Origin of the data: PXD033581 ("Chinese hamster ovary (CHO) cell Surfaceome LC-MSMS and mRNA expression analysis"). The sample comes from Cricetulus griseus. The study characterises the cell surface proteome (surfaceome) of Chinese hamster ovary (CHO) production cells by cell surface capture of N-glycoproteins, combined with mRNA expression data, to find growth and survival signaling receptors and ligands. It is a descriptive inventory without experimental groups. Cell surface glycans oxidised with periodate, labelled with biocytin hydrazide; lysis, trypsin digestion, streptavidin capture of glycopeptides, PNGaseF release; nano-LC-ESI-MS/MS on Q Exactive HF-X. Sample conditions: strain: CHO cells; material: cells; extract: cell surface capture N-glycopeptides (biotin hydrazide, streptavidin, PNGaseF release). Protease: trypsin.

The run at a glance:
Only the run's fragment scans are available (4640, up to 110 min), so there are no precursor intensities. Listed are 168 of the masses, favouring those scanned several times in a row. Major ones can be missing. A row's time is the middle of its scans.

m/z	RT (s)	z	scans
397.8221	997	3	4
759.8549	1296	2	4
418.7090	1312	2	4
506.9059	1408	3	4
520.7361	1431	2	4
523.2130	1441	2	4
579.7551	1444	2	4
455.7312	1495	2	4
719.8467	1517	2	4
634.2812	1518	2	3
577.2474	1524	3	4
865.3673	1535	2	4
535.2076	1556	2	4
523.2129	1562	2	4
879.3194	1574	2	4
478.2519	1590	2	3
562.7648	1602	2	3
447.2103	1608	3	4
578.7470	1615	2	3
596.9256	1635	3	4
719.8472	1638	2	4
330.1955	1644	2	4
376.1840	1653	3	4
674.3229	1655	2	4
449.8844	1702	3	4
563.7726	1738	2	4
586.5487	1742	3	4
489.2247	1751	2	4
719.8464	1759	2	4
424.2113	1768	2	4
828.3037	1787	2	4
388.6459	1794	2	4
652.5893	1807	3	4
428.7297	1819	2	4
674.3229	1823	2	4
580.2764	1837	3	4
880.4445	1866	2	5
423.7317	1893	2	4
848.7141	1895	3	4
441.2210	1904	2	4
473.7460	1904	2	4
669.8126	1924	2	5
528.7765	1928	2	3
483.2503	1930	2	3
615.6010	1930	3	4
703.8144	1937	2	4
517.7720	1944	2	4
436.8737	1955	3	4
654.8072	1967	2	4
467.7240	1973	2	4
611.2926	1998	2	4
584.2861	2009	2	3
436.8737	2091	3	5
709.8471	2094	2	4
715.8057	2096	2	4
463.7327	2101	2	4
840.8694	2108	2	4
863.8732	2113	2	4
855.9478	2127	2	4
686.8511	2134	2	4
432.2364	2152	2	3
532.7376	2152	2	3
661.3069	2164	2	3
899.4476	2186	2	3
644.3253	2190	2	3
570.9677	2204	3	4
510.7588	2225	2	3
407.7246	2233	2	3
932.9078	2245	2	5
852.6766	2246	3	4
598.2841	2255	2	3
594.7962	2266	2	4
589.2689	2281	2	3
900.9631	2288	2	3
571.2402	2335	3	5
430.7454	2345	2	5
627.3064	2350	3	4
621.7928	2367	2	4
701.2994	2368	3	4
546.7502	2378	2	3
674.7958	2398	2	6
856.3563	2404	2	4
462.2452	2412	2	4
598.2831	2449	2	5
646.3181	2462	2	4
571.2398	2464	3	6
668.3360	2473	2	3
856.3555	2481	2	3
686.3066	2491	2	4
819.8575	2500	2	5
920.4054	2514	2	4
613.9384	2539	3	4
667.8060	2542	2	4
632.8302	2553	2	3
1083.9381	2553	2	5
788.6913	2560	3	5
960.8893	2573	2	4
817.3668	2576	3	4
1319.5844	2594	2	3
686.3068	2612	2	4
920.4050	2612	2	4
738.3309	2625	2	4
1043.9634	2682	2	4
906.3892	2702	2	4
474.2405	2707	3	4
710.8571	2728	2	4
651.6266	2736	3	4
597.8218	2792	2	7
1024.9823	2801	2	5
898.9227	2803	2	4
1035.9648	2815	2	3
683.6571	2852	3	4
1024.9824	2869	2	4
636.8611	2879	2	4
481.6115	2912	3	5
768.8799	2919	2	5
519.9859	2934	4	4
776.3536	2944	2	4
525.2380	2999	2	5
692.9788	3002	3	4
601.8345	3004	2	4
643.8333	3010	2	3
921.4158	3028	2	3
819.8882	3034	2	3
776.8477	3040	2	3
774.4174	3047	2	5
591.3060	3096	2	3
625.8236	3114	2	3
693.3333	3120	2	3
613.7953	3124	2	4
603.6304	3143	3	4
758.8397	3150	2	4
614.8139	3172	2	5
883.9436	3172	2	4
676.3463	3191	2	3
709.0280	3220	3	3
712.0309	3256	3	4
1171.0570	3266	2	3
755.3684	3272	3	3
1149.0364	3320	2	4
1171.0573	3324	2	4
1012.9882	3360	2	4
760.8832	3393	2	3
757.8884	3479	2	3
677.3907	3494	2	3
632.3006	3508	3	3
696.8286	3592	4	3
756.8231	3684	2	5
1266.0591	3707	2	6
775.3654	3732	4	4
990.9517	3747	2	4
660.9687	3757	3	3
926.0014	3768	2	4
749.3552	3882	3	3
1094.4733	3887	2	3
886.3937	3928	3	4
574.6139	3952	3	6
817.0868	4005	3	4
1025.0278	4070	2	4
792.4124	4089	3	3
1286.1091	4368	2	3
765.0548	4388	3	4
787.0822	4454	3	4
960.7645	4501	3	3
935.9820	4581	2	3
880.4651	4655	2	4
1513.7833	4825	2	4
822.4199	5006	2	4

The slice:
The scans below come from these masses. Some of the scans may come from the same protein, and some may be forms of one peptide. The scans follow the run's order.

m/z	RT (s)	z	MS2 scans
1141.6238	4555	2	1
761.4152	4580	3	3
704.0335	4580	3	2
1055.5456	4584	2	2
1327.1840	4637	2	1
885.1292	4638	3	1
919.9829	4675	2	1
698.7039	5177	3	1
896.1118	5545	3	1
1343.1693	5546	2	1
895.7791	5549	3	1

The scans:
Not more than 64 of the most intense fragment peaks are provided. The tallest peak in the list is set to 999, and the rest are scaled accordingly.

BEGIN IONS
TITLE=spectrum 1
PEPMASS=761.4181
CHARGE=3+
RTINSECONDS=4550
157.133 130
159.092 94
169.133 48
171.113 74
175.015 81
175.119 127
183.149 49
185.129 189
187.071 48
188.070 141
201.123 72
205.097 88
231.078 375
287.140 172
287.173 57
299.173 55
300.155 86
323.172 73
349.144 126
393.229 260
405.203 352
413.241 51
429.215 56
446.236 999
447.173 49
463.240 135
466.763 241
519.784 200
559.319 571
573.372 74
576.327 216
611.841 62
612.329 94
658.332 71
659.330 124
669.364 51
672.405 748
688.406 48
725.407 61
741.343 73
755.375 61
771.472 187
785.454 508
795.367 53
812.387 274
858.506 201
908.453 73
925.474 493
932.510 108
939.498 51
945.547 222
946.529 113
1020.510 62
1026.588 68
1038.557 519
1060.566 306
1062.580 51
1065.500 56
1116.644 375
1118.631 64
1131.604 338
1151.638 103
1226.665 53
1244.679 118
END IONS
Possible sequences:
- VAQQGGAEALLIAN(deam)SSVLLPSSR | 98%
Ion assignments: 157.133: internal-AL-CO | 171.113: b2 | 175.119: y1 | 185.129: internal-AL | 187.071: internal-AN(deam) | 299.173: b3 | 300.155: internal-IAN(deam) | 413.241: internal-LIAN(deam) | 429.215: y4-NH3 | 446.236: y4 | 559.319: y5 | 672.405: y6 | 741.343: b8 | 771.472: y7 | 795.367: b9-NH3 | 812.387: b9 | 858.506: y8 | 908.453: b10-NH3 | 925.474: b10 | 945.547: y9 | 1038.557: b11 | 1060.566: y10 | 1131.604: y11 | 1151.638: b12 | 1226.665: y12-H2O | 1244.679: y12

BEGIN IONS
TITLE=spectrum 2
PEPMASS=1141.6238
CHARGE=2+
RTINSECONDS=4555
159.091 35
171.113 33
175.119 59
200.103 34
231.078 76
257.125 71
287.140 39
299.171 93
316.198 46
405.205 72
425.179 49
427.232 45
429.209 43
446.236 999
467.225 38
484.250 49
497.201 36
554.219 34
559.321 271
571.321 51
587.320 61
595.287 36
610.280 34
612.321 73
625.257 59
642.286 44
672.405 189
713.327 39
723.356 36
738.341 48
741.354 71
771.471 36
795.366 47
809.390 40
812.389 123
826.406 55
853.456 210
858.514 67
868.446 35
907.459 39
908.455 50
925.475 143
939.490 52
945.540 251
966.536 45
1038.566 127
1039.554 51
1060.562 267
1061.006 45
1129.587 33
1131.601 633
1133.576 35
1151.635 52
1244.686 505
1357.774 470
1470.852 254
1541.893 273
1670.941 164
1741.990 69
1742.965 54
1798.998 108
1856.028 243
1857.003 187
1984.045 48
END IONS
The same neutral mass as scan 1, at another charge and at about the same time. Recurring here: scan 1's y5, y6, y7, y8, y9, y10, y11 and y12.
Possible sequences:
- VAQQGGAEALLIAN(deam)SSVLLPSSR | 99%
Ion assignments: 171.113: b2 | 175.119: y1 | 200.103: internal-AQ | 257.125: internal-QQ | 299.171: b3 | 427.232: b4 | 429.209: y4-NH3 | 446.236: y4 | 467.225: b5-NH3 | 484.250: b5 | 559.321: y5 | 595.287: b7-NH3 | 612.321: b7 | 672.405: y6 | 723.356: b8-H2O | 741.354: b8 | 771.471: y7 | 795.366: b9-NH3 | 812.389: b9 | 858.514: y8 | 907.459: b10-H2O | 908.455: b10-NH3 | 925.475: b10 | 945.540: y9 | 1038.566: b11 | 1060.562: y10 | 1131.601: y11 | 1151.635: b12 | 1244.686: y12 | 1357.774: y13 | 1470.852: y14 | 1541.893: y15 | 1670.941: y16 | 1741.990: y17 | 1798.998: y18 | 1856.028: y19 | 1984.045: y20

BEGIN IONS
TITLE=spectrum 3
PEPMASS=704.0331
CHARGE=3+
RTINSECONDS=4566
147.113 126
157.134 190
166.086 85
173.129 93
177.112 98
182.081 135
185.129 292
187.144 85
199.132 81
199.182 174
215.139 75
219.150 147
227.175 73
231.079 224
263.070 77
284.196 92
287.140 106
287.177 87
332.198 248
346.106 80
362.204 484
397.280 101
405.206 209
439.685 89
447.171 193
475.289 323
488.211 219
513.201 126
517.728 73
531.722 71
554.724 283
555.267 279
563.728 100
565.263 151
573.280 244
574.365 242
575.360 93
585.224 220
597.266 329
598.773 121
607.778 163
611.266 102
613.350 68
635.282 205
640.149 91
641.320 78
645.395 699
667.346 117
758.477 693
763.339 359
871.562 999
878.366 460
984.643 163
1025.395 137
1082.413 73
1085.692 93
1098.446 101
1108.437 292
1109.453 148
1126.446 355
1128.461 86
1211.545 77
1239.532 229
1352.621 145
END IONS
Possible sequences:
- N(deam)RSEFQN(deam)M(ox)TILIAVISQK | 95%
Ion assignments: 147.113: y1 | 157.134: internal-IA-CO | 185.129: internal-IA | 187.144: internal-TI-CO | 199.182: internal-IL-CO | 215.139: internal-TI | 227.175: internal-IL | 263.070: internal-N(deam)M(ox) | 284.196: internal-IAV | 362.204: y3 | 397.280: internal-LIAV | 439.685: b7 2+ | 475.289: y4 | 488.211: b4 | 513.201: b8 2+ | 554.724: b9-H2O 2+ | 563.728: b9 2+ | 611.266: b10-H2O 2+ | 635.282: b5 | 645.395: y6 | 758.477: y7 | 763.339: b6 | 871.562: y8 | 878.366: b7 | 984.643: y9 | 1025.395: b8 | 1085.692: y10 | 1098.446: a9 | 1108.437: b9-H2O | 1126.446: b9 | 1211.545: a10 | 1239.532: b10 | 1352.621: b11

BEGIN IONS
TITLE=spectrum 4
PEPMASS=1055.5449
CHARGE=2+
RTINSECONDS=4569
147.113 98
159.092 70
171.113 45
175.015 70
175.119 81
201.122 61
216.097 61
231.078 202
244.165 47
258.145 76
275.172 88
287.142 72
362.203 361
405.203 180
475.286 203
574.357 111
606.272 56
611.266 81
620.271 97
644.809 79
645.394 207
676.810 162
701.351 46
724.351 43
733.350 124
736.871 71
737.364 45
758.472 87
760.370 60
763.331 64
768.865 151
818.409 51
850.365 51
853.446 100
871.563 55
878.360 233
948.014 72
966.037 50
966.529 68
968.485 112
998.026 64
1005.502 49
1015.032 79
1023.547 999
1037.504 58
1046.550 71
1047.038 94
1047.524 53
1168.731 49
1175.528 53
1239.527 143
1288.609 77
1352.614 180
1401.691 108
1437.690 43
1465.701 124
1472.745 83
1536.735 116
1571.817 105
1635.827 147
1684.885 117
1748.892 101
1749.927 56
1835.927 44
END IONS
The same neutral mass as scan 3, at another charge and at about the same time. The peaks in common include scan 3's b10, b11, y1, y3, y4, y6, y7 and y8.
Possible sequences:
- N(deam)RSEFQN(deam)M(ox)TILIAVISQK | 98%
Ion assignments: 147.113: y1 | 171.113: internal-AV | 201.122: internal-IS | 216.097: internal-SQ | 258.145: y2-NH3 | 275.172: y2 | 362.203: y3 | 475.286: y4 | 574.357: y5 | 611.266: b10-H2O 2+ | 620.271: b10 2+ | 645.394: y6 | 676.810: b11 2+ | 724.351: b12-H2O 2+ | 733.350: b12 2+ | 758.472: y7 | 760.370: b13-NH3 2+ | 763.331: b6 | 768.865: b13 2+ | 818.409: b14 2+ | 850.365: a7 | 871.563: y8 | 878.360: b7 | 966.037: y17-CH4SO 2+ | 998.026: y17 2+ | 1023.547: precursor-CH4SO 2+ | 1046.550: precursor-H2O 2+ | 1047.038: precursor-NH3 2+ | 1168.731: y11-CH4SO | 1175.528: b10-CH4SO | 1239.527: b10 | 1288.609: b11-CH4SO | 1352.614: b11 | 1401.691: b12-CH4SO | 1465.701: b12 | 1472.745: b13-CH4SO | 1536.735: b13 | 1635.827: b14 | 1684.885: b15-CH4SO | 1748.892: b15 | 1835.927: b16

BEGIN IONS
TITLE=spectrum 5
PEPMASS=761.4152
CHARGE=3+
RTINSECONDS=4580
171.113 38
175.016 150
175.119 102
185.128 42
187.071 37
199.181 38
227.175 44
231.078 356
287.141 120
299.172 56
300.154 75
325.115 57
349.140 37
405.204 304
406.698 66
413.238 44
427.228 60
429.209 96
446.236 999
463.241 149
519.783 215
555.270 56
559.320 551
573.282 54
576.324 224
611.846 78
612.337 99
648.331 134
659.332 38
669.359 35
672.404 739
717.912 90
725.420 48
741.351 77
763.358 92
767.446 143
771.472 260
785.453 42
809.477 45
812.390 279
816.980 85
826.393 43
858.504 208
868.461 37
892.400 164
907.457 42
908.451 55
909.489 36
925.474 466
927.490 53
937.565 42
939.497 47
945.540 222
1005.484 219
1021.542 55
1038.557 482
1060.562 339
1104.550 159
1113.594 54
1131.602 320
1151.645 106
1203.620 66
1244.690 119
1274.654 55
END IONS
The same precursor as scan 1. Shared peaks include scan 1's y5, y6, y7, y8, y9, y10, y11 and y12.
Possible sequences:
- VAQQGGAEALLIAN(deam)SSVLLPSSR | 99%
Ion assignments: 171.113: b2 | 175.119: y1 | 185.128: internal-AL | 187.071: internal-AN(deam) | 199.181: internal-LL-CO | 227.175: internal-LL | 299.172: b3 | 300.154: internal-IAN(deam) | 413.238: internal-LIAN(deam) | 427.228: b4 | 429.209: y4-NH3 | 446.236: y4 | 559.320: y5 | 672.404: y6 | 741.351: b8 | 771.472: y7 | 812.390: b9 | 858.504: y8 | 907.457: b10-H2O | 908.451: b10-NH3 | 925.474: b10 | 945.540: y9 | 1038.557: b11 | 1060.562: y10 | 1113.594: y11-H2O | 1131.602: y11 | 1151.645: b12 | 1244.690: y12

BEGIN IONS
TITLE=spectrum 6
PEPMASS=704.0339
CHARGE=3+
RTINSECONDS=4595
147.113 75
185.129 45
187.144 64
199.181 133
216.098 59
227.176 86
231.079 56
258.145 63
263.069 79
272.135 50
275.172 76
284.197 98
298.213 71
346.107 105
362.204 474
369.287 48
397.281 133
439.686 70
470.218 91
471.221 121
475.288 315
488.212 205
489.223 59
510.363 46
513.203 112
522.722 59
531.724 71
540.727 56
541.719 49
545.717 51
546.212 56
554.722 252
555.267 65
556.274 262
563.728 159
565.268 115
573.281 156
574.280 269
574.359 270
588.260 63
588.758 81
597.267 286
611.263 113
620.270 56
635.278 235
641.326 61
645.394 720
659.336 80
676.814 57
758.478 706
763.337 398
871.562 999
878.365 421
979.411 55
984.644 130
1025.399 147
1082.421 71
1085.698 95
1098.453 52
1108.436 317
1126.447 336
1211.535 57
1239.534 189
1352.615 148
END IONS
Same precursor as scan 3 and at about the same time. Shared peaks include that scan's y1, y3, y4, y6, y7, y8, y9 and y10.
Possible sequences:
- N(deam)RSEFQN(deam)M(ox)TILIAVISQK | 98%
Ion assignments: 147.113: y1 | 185.129: internal-IA | 199.181: internal-IL-CO | 216.098: internal-SQ | 227.176: internal-IL | 258.145: y2-NH3 | 263.069: internal-N(deam)M(ox) | 272.135: b2 | 275.172: y2 | 284.197: internal-IAV | 298.213: internal-LIA | 362.204: y3 | 397.281: internal-LIAV | 439.686: b7 2+ | 475.288: y4 | 488.212: b4 | 513.203: b8 2+ | 554.722: b9-H2O 2+ | 563.728: b9 2+ | 574.359: y5 | 611.263: b10-H2O 2+ | 620.270: b10 2+ | 635.278: b5 | 645.394: y6 | 676.814: b11 2+ | 758.478: y7 | 763.337: b6 | 871.562: y8 | 878.365: b7 | 984.644: y9 | 1025.399: b8 | 1085.698: y10 | 1098.453: a9 | 1108.436: b9-H2O | 1126.447: b9 | 1211.535: a10 | 1239.534: b10 | 1352.615: b11

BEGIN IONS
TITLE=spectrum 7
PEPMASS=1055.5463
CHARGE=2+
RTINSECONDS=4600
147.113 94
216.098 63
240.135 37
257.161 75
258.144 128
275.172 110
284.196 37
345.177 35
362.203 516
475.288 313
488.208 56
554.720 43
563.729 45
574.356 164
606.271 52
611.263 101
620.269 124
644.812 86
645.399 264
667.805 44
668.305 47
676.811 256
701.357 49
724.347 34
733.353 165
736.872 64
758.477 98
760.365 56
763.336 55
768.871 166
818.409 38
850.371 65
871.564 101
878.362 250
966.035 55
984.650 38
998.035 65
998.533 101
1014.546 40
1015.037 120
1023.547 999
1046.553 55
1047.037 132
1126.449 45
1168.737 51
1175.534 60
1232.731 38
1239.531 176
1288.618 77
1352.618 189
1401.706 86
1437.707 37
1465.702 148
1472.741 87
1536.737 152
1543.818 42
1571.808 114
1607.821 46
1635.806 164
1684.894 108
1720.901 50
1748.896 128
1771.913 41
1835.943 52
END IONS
The same neutral mass as scan 3, at another charge. The peaks in common include scan 3's b11, y1, y3, y4, y6, y7, y8 and y9.
Possible sequences:
- N(deam)RSEFQN(deam)M(ox)TILIAVISQK | 99%
Ion assignments: 147.113: y1 | 216.098: internal-SQ | 257.161: y2-H2O | 258.144: y2-NH3 | 275.172: y2 | 284.196: internal-IAV | 345.177: y3-NH3 | 362.203: y3 | 475.288: y4 | 488.208: b4 | 554.720: b9-H2O 2+ | 563.729: b9 2+ | 574.356: y5 | 611.263: b10-H2O 2+ | 620.269: b10 2+ | 645.399: y6 | 667.805: b11-H2O 2+ | 668.305: b11-H2O 2+ isotope | 676.811: b11 2+ | 724.347: b12-H2O 2+ | 733.353: b12 2+ | 758.477: y7 | 760.365: b13-NH3 2+ | 763.336: b6 | 768.871: b13 2+ | 818.409: b14 2+ | 850.371: a7 | 871.564: y8 | 878.362: b7 | 966.035: y17-CH4SO 2+ | 984.650: y9 | 998.035: y17 2+ | 998.533: y17 2+ isotope | 1023.547: precursor-CH4SO 2+ | 1047.037: precursor-NH3 2+ | 1126.449: b9 | 1168.737: y11-CH4SO | 1175.534: b10-CH4SO | 1232.731: y11 | 1239.531: b10 | 1288.618: b11-CH4SO | 1352.618: b11 | 1401.706: b12-CH4SO | 1437.707: a12 | 1465.702: b12 | 1472.741: b13-CH4SO | 1536.737: b13 | 1571.808: b14-CH4SO | 1607.821: a14 | 1635.806: b14 | 1684.894: b15-CH4SO | 1720.901: a15 | 1748.896: b15 | 1771.913: b16-CH4SO

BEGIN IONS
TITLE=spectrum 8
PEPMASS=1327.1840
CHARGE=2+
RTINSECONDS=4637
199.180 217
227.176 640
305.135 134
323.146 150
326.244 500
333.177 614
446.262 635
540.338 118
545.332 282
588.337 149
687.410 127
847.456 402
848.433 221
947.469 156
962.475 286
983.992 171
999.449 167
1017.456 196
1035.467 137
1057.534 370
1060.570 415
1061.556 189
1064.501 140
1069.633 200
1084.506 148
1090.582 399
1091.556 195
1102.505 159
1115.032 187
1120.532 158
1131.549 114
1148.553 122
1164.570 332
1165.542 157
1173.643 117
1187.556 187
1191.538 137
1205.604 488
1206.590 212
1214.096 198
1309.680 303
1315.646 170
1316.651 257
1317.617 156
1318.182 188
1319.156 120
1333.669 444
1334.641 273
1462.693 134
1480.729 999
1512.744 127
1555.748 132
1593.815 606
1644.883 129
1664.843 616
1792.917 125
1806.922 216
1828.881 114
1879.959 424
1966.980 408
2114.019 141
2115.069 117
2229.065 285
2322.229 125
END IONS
Possible sequences:
- LLVVDFSSQALFQDKN(deam)SSQVLGEK | 99%
Ion assignments: 199.180: a2 | 227.176: b2 | 326.244: b3 | 333.177: y3 | 446.262: y4 | 540.338: b5 | 545.332: y5 | 687.410: b6 | 847.456: y8 | 947.469: b17 2+ | 962.475: y9 | 983.992: y18 2+ | 1057.534: y19 2+ | 1060.570: b10 | 1090.582: y10 | 1115.032: y20 2+ | 1164.570: y21 2+ | 1173.643: b11 | 1205.604: y11 | 1214.096: y22 2+ | 1315.646: y12-H2O | 1316.651: y12-NH3 | 1318.182: precursor-H2O 2+ | 1333.669: y12 | 1462.693: y13-H2O | 1480.729: y13 | 1593.815: y14 | 1664.843: y15 | 1792.917: y16 | 1806.922: b16 | 1879.959: y17 | 1966.980: y18 | 2114.019: y19 | 2229.065: y20

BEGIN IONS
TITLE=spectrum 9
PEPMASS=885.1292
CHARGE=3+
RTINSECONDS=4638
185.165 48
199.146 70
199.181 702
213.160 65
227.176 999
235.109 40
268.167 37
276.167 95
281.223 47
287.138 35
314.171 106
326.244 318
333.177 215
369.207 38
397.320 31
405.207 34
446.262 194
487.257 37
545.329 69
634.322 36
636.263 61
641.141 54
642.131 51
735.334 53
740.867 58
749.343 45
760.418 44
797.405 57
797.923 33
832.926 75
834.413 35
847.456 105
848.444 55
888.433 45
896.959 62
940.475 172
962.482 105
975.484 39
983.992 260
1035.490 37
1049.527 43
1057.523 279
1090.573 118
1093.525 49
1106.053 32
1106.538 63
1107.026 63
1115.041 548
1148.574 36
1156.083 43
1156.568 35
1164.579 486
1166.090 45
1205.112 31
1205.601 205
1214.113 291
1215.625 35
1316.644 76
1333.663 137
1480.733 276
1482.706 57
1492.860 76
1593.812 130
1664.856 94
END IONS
The same neutral mass as scan 8, in a different charge state and at about the same time. Shared peaks include scan 8's y13, y14, y15, y18 2+, y19 2+, y20 2+, y21 2+ and y22 2+.
Possible sequences:
- LLVVDFSSQALFQDKN(deam)SSQVLGEK | 98%
Ion assignments: 185.165: internal-LV-CO | 199.146: internal-VV | 199.181: a2 | 213.160: internal-LV | 227.176: b2 | 235.109: internal-FS | 314.171: internal-VVD | 326.244: b3 | 333.177: y3 | 446.262: y4 | 545.329: y5 | 740.867: y13 2+ | 760.418: y7 | 797.405: y14 2+ | 832.926: y15 2+ | 847.456: y8 | 896.959: y16 2+ | 940.475: y17 2+ | 962.482: y9 | 975.484: y18-NH3 2+ | 983.992: y18 2+ | 1057.523: y19 2+ | 1090.573: y10 | 1106.538: y20-NH3 2+ | 1115.041: y20 2+ | 1164.579: y21 2+ | 1205.112: y22-H2O 2+ | 1205.601: y11 | 1214.113: y22 2+ | 1316.644: y12-NH3 | 1333.663: y12 | 1480.733: y13 | 1593.812: y14 | 1664.856: y15

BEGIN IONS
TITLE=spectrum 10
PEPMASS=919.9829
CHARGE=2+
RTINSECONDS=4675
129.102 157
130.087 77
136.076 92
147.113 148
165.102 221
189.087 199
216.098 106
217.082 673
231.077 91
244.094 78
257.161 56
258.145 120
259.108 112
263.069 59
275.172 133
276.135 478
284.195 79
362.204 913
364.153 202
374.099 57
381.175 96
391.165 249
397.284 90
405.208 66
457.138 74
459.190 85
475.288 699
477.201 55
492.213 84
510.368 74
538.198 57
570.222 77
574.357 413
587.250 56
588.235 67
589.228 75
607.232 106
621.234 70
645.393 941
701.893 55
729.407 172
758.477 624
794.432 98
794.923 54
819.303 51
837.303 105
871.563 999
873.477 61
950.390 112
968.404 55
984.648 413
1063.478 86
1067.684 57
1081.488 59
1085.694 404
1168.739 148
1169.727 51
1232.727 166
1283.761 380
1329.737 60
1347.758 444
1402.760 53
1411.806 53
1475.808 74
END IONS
Against scan 4, the neutral mass is about 271.12 Da lighter. Recurring here: scan 4's y1, y2, y3, y4, y5, y6, y7 and y8. Shifted by that mass: that scan's b6 to 492.213 (b4 here), b7 to 607.232 (b5 here), b10 to 968.404 (b8 here), b11 to 1081.488 (b9 here).
Possible sequences:
- SEFQN(deam)M(ox)TILIAVISQK | 99%
Ion assignments: 129.102: y1-H2O | 130.087: y1-NH3 | 147.113: y1 | 189.087: a2 | 216.098: internal-SQ | 217.082: b2 | 244.094: internal-QN(deam) | 257.161: y2-H2O | 258.145: y2-NH3 | 263.069: internal-N(deam)M(ox) | 275.172: y2 | 276.135: internal-FQ | 284.195: internal-IAV | 362.204: y3 | 364.153: b3 | 397.284: internal-LIAV | 475.288: y4 | 477.201: internal-N(deam)M(ox)TI | 492.213: b4 | 538.198: internal-FQN(deam)M(ox) | 574.357: y5 | 589.228: b5-H2O | 607.232: b5 | 645.393: y6 | 729.407: y13-H2O 2+ | 758.477: y7 | 837.303: b7-H2O | 871.563: y8 | 950.390: b8-H2O | 968.404: b8 | 984.648: y9 | 1063.478: b9-H2O | 1067.684: y10-H2O | 1081.488: b9 | 1085.694: y10 | 1232.727: y11 | 1283.761: y12-CH4SO | 1329.737: y12-H2O | 1347.758: y12 | 1475.808: y13

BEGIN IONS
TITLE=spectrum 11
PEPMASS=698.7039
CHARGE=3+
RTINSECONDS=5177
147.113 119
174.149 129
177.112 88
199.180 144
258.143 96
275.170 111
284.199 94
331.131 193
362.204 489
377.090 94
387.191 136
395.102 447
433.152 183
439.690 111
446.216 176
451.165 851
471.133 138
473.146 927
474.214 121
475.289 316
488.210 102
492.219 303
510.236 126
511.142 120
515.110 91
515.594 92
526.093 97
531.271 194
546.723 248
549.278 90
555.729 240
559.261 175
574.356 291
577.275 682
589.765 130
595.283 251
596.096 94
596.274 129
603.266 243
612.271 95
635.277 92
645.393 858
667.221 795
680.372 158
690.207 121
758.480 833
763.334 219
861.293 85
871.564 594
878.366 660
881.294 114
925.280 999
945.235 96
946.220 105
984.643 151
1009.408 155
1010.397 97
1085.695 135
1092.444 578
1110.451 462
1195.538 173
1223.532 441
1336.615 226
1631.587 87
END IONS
Against scan 4, this peptide measures about 15.99 Da lighter. The peaks in common include that scan's y1, y2, y3, y4, y5, y6, y7 and y8. Shifted by that mass, divided by the ion's charge: that scan's b10 to 1223.532, b10 2+ to 612.271, b11 to 1336.615.
Possible sequences:
- N(deam)RSEFQN(deam)MTILIAVISQK | 95%
Ion assignments: 147.113: y1 | 258.143: y2-NH3 | 275.170: y2 | 284.199: internal-IAV | 362.204: y3 | 439.690: b7 2+ | 475.289: y4 | 488.210: b4 | 546.723: b9-H2O 2+ | 555.729: b9 2+ | 574.356: y5 | 603.266: b10-H2O 2+ | 612.271: b10 2+ | 635.277: b5 | 645.393: y6 | 758.480: y7 | 763.334: b6 | 871.564: y8 | 878.366: b7 | 984.643: y9 | 1009.408: b8 | 1085.695: y10 | 1092.444: b9-H2O | 1110.451: b9 | 1195.538: a10 | 1223.532: b10 | 1336.615: b11

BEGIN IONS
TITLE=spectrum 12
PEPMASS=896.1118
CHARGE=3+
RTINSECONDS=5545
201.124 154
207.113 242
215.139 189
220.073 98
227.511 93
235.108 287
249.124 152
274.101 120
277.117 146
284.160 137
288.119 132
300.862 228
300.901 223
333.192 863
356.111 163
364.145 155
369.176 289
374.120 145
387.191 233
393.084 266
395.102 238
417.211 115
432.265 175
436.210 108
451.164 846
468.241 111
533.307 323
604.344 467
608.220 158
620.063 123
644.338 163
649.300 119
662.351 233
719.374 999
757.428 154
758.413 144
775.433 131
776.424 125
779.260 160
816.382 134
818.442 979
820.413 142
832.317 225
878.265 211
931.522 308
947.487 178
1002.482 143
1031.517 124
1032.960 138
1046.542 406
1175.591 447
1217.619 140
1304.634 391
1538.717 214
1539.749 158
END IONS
Possible sequences:
- LTSVNFLGDTVSFEEDLVN(deam)ATVWK selected as M+1 | 80%
Ion assignments: 201.124: internal-TV | 207.113: internal-SF-CO | 215.139: b2 | 235.108: internal-SF | 249.124: internal-FE-CO | 274.101: internal-GDT | 277.117: internal-FE | 284.160: b3-H2O | 288.119: internal-N(deam)AT | 333.192: y2 | 356.111: internal-EED-H2O | 374.120: internal-EED | 533.307: y4 | 604.344: y5 | 644.338: b6-H2O | 662.351: b6 | 719.374: y6 | 757.428: b7-H2O | 758.413: b7-NH3 | 775.433: b7 | 818.442: y7 | 931.522: y8 | 947.487: b9 | 1046.542: y9 | 1175.591: y10 | 1304.634: y11

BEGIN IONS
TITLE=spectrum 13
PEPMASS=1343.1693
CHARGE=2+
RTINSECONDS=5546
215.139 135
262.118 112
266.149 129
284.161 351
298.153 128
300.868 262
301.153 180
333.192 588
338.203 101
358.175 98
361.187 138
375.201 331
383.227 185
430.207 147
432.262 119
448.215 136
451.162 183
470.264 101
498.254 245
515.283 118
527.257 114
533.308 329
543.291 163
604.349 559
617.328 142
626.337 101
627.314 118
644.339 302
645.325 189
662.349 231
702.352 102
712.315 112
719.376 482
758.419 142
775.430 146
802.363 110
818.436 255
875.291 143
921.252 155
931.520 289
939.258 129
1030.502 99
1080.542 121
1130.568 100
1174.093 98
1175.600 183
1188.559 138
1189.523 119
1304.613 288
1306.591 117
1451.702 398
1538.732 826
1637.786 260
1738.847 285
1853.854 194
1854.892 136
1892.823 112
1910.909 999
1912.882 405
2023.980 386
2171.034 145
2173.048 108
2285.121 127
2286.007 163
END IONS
Possible sequences:
- LTSVNFLGDTVSFEEDLVN(deam)ATVWK | 99%
Ion assignments: 215.139: b2 | 262.118: internal-NF | 284.161: b3-H2O | 301.153: internal-SVN | 333.192: y2 | 361.187: internal-VNF | 375.201: internal-NFL | 383.227: b4-H2O | 432.262: y3 | 448.215: internal-SVNF | 498.254: b5-NH3 | 515.283: b5 | 533.308: y4 | 604.349: y5 | 644.339: b6-H2O | 645.325: b6-NH3 | 662.349: b6 | 702.352: y6-NH3 | 719.376: y6 | 758.419: b7-NH3 | 775.430: b7 | 818.436: y7 | 931.520: y8 | 1030.502: b10-H2O | 1130.568: b11-NH3 | 1175.600: y10 | 1304.613: y11 | 1451.702: y12 | 1538.732: y13 | 1637.786: y14 | 1738.847: y15 | 1853.854: y16 | 1910.909: y17 | 2023.980: y18 | 2171.034: y19 | 2285.121: y20

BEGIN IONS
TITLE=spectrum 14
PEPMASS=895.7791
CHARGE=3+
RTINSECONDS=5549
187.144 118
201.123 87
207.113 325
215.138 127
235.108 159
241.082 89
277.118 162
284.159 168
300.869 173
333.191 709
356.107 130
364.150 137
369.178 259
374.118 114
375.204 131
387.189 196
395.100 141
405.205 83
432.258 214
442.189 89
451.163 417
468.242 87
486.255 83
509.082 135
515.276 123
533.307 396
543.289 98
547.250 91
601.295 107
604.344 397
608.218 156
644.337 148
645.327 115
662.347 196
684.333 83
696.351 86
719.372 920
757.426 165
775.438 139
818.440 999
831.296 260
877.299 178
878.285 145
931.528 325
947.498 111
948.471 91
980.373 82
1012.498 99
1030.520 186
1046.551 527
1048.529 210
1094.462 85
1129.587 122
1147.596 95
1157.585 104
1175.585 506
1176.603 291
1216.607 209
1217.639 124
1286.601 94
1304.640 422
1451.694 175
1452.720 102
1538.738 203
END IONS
The same neutral mass as scan 13, at another charge and at about the same time. The peaks in common include scan 13's y5, y6, y7, y8, y10, y11, y12 and y13.
Possible sequences:
- LTSVNFLGDTVSFEEDLVN(deam)ATVWK | 99%
Ion assignments: 187.144: a2 | 201.123: internal-TV | 207.113: internal-SF-CO | 215.138: b2 | 235.108: internal-SF | 277.118: internal-FE | 284.159: b3-H2O | 333.191: y2 | 356.107: internal-EED-H2O | 364.150: internal-SFE | 374.118: internal-EED | 375.204: internal-NFL | 387.189: internal-LGDT | 432.258: y3 | 515.276: b5 | 533.307: y4 | 604.344: y5 | 644.337: b6-H2O | 645.327: b6-NH3 | 662.347: b6 | 719.372: y6 | 757.426: b7-H2O | 775.438: b7 | 818.440: y7 | 931.528: y8 | 947.498: b9 | 1012.498: y18 2+ | 1030.520: b10-H2O | 1046.551: y9 | 1048.529: b10 | 1129.587: b11-H2O | 1147.596: b11 | 1157.585: y10-H2O | 1175.585: y10 | 1216.607: b12-H2O | 1286.601: y23 2+ | 1304.640: y11 | 1451.694: y12 | 1538.738: y13

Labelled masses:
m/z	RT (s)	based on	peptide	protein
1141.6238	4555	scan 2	VAQQGGAEALLIAN(deam)SSVLLPSSR	Sppl2a
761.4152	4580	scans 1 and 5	VAQQGGAEALLIAN(deam)SSVLLPSSR	Sppl2a
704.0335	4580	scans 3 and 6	N(deam)RSEFQN(deam)M(ox)TILIAVISQK	Sppl2a
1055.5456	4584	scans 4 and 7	N(deam)RSEFQN(deam)M(ox)TILIAVISQK	Sppl2a
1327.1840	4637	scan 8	LLVVDFSSQALFQDKN(deam)SSQVLGEK	Adgrg1
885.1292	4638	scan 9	LLVVDFSSQALFQDKN(deam)SSQVLGEK	Adgrg1
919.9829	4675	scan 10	SEFQN(deam)M(ox)TILIAVISQK	Sppl2a
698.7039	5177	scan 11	N(deam)RSEFQN(deam)MTILIAVISQK	Sppl2a
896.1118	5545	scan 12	LTSVNFLGDTVSFEEDLVN(deam)ATVWK selected as M+1 (uncertain)	Adgrg1, if the peptide is right
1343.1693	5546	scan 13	LTSVNFLGDTVSFEEDLVN(deam)ATVWK	Adgrg1
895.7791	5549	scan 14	LTSVNFLGDTVSFEEDLVN(deam)ATVWK	Adgrg1

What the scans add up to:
- Scans 1, 2, 3, 4, 5, 6, 7, 10 and 11: 3 peptides of Signal peptide peptidase-like 2A (Sppl2a, A0A8C2LGG7). These scans cover residues 106-146 of its 542 residues.
- Scans 8, 9, 13 and 14: 2 peptides of Adhesion G-protein coupled receptor G1 (Adgrg1, A0A9J7FJA0). These scans cover residues 221-244 and 293-316 of its 693 residues. Scan 12 may belong here too.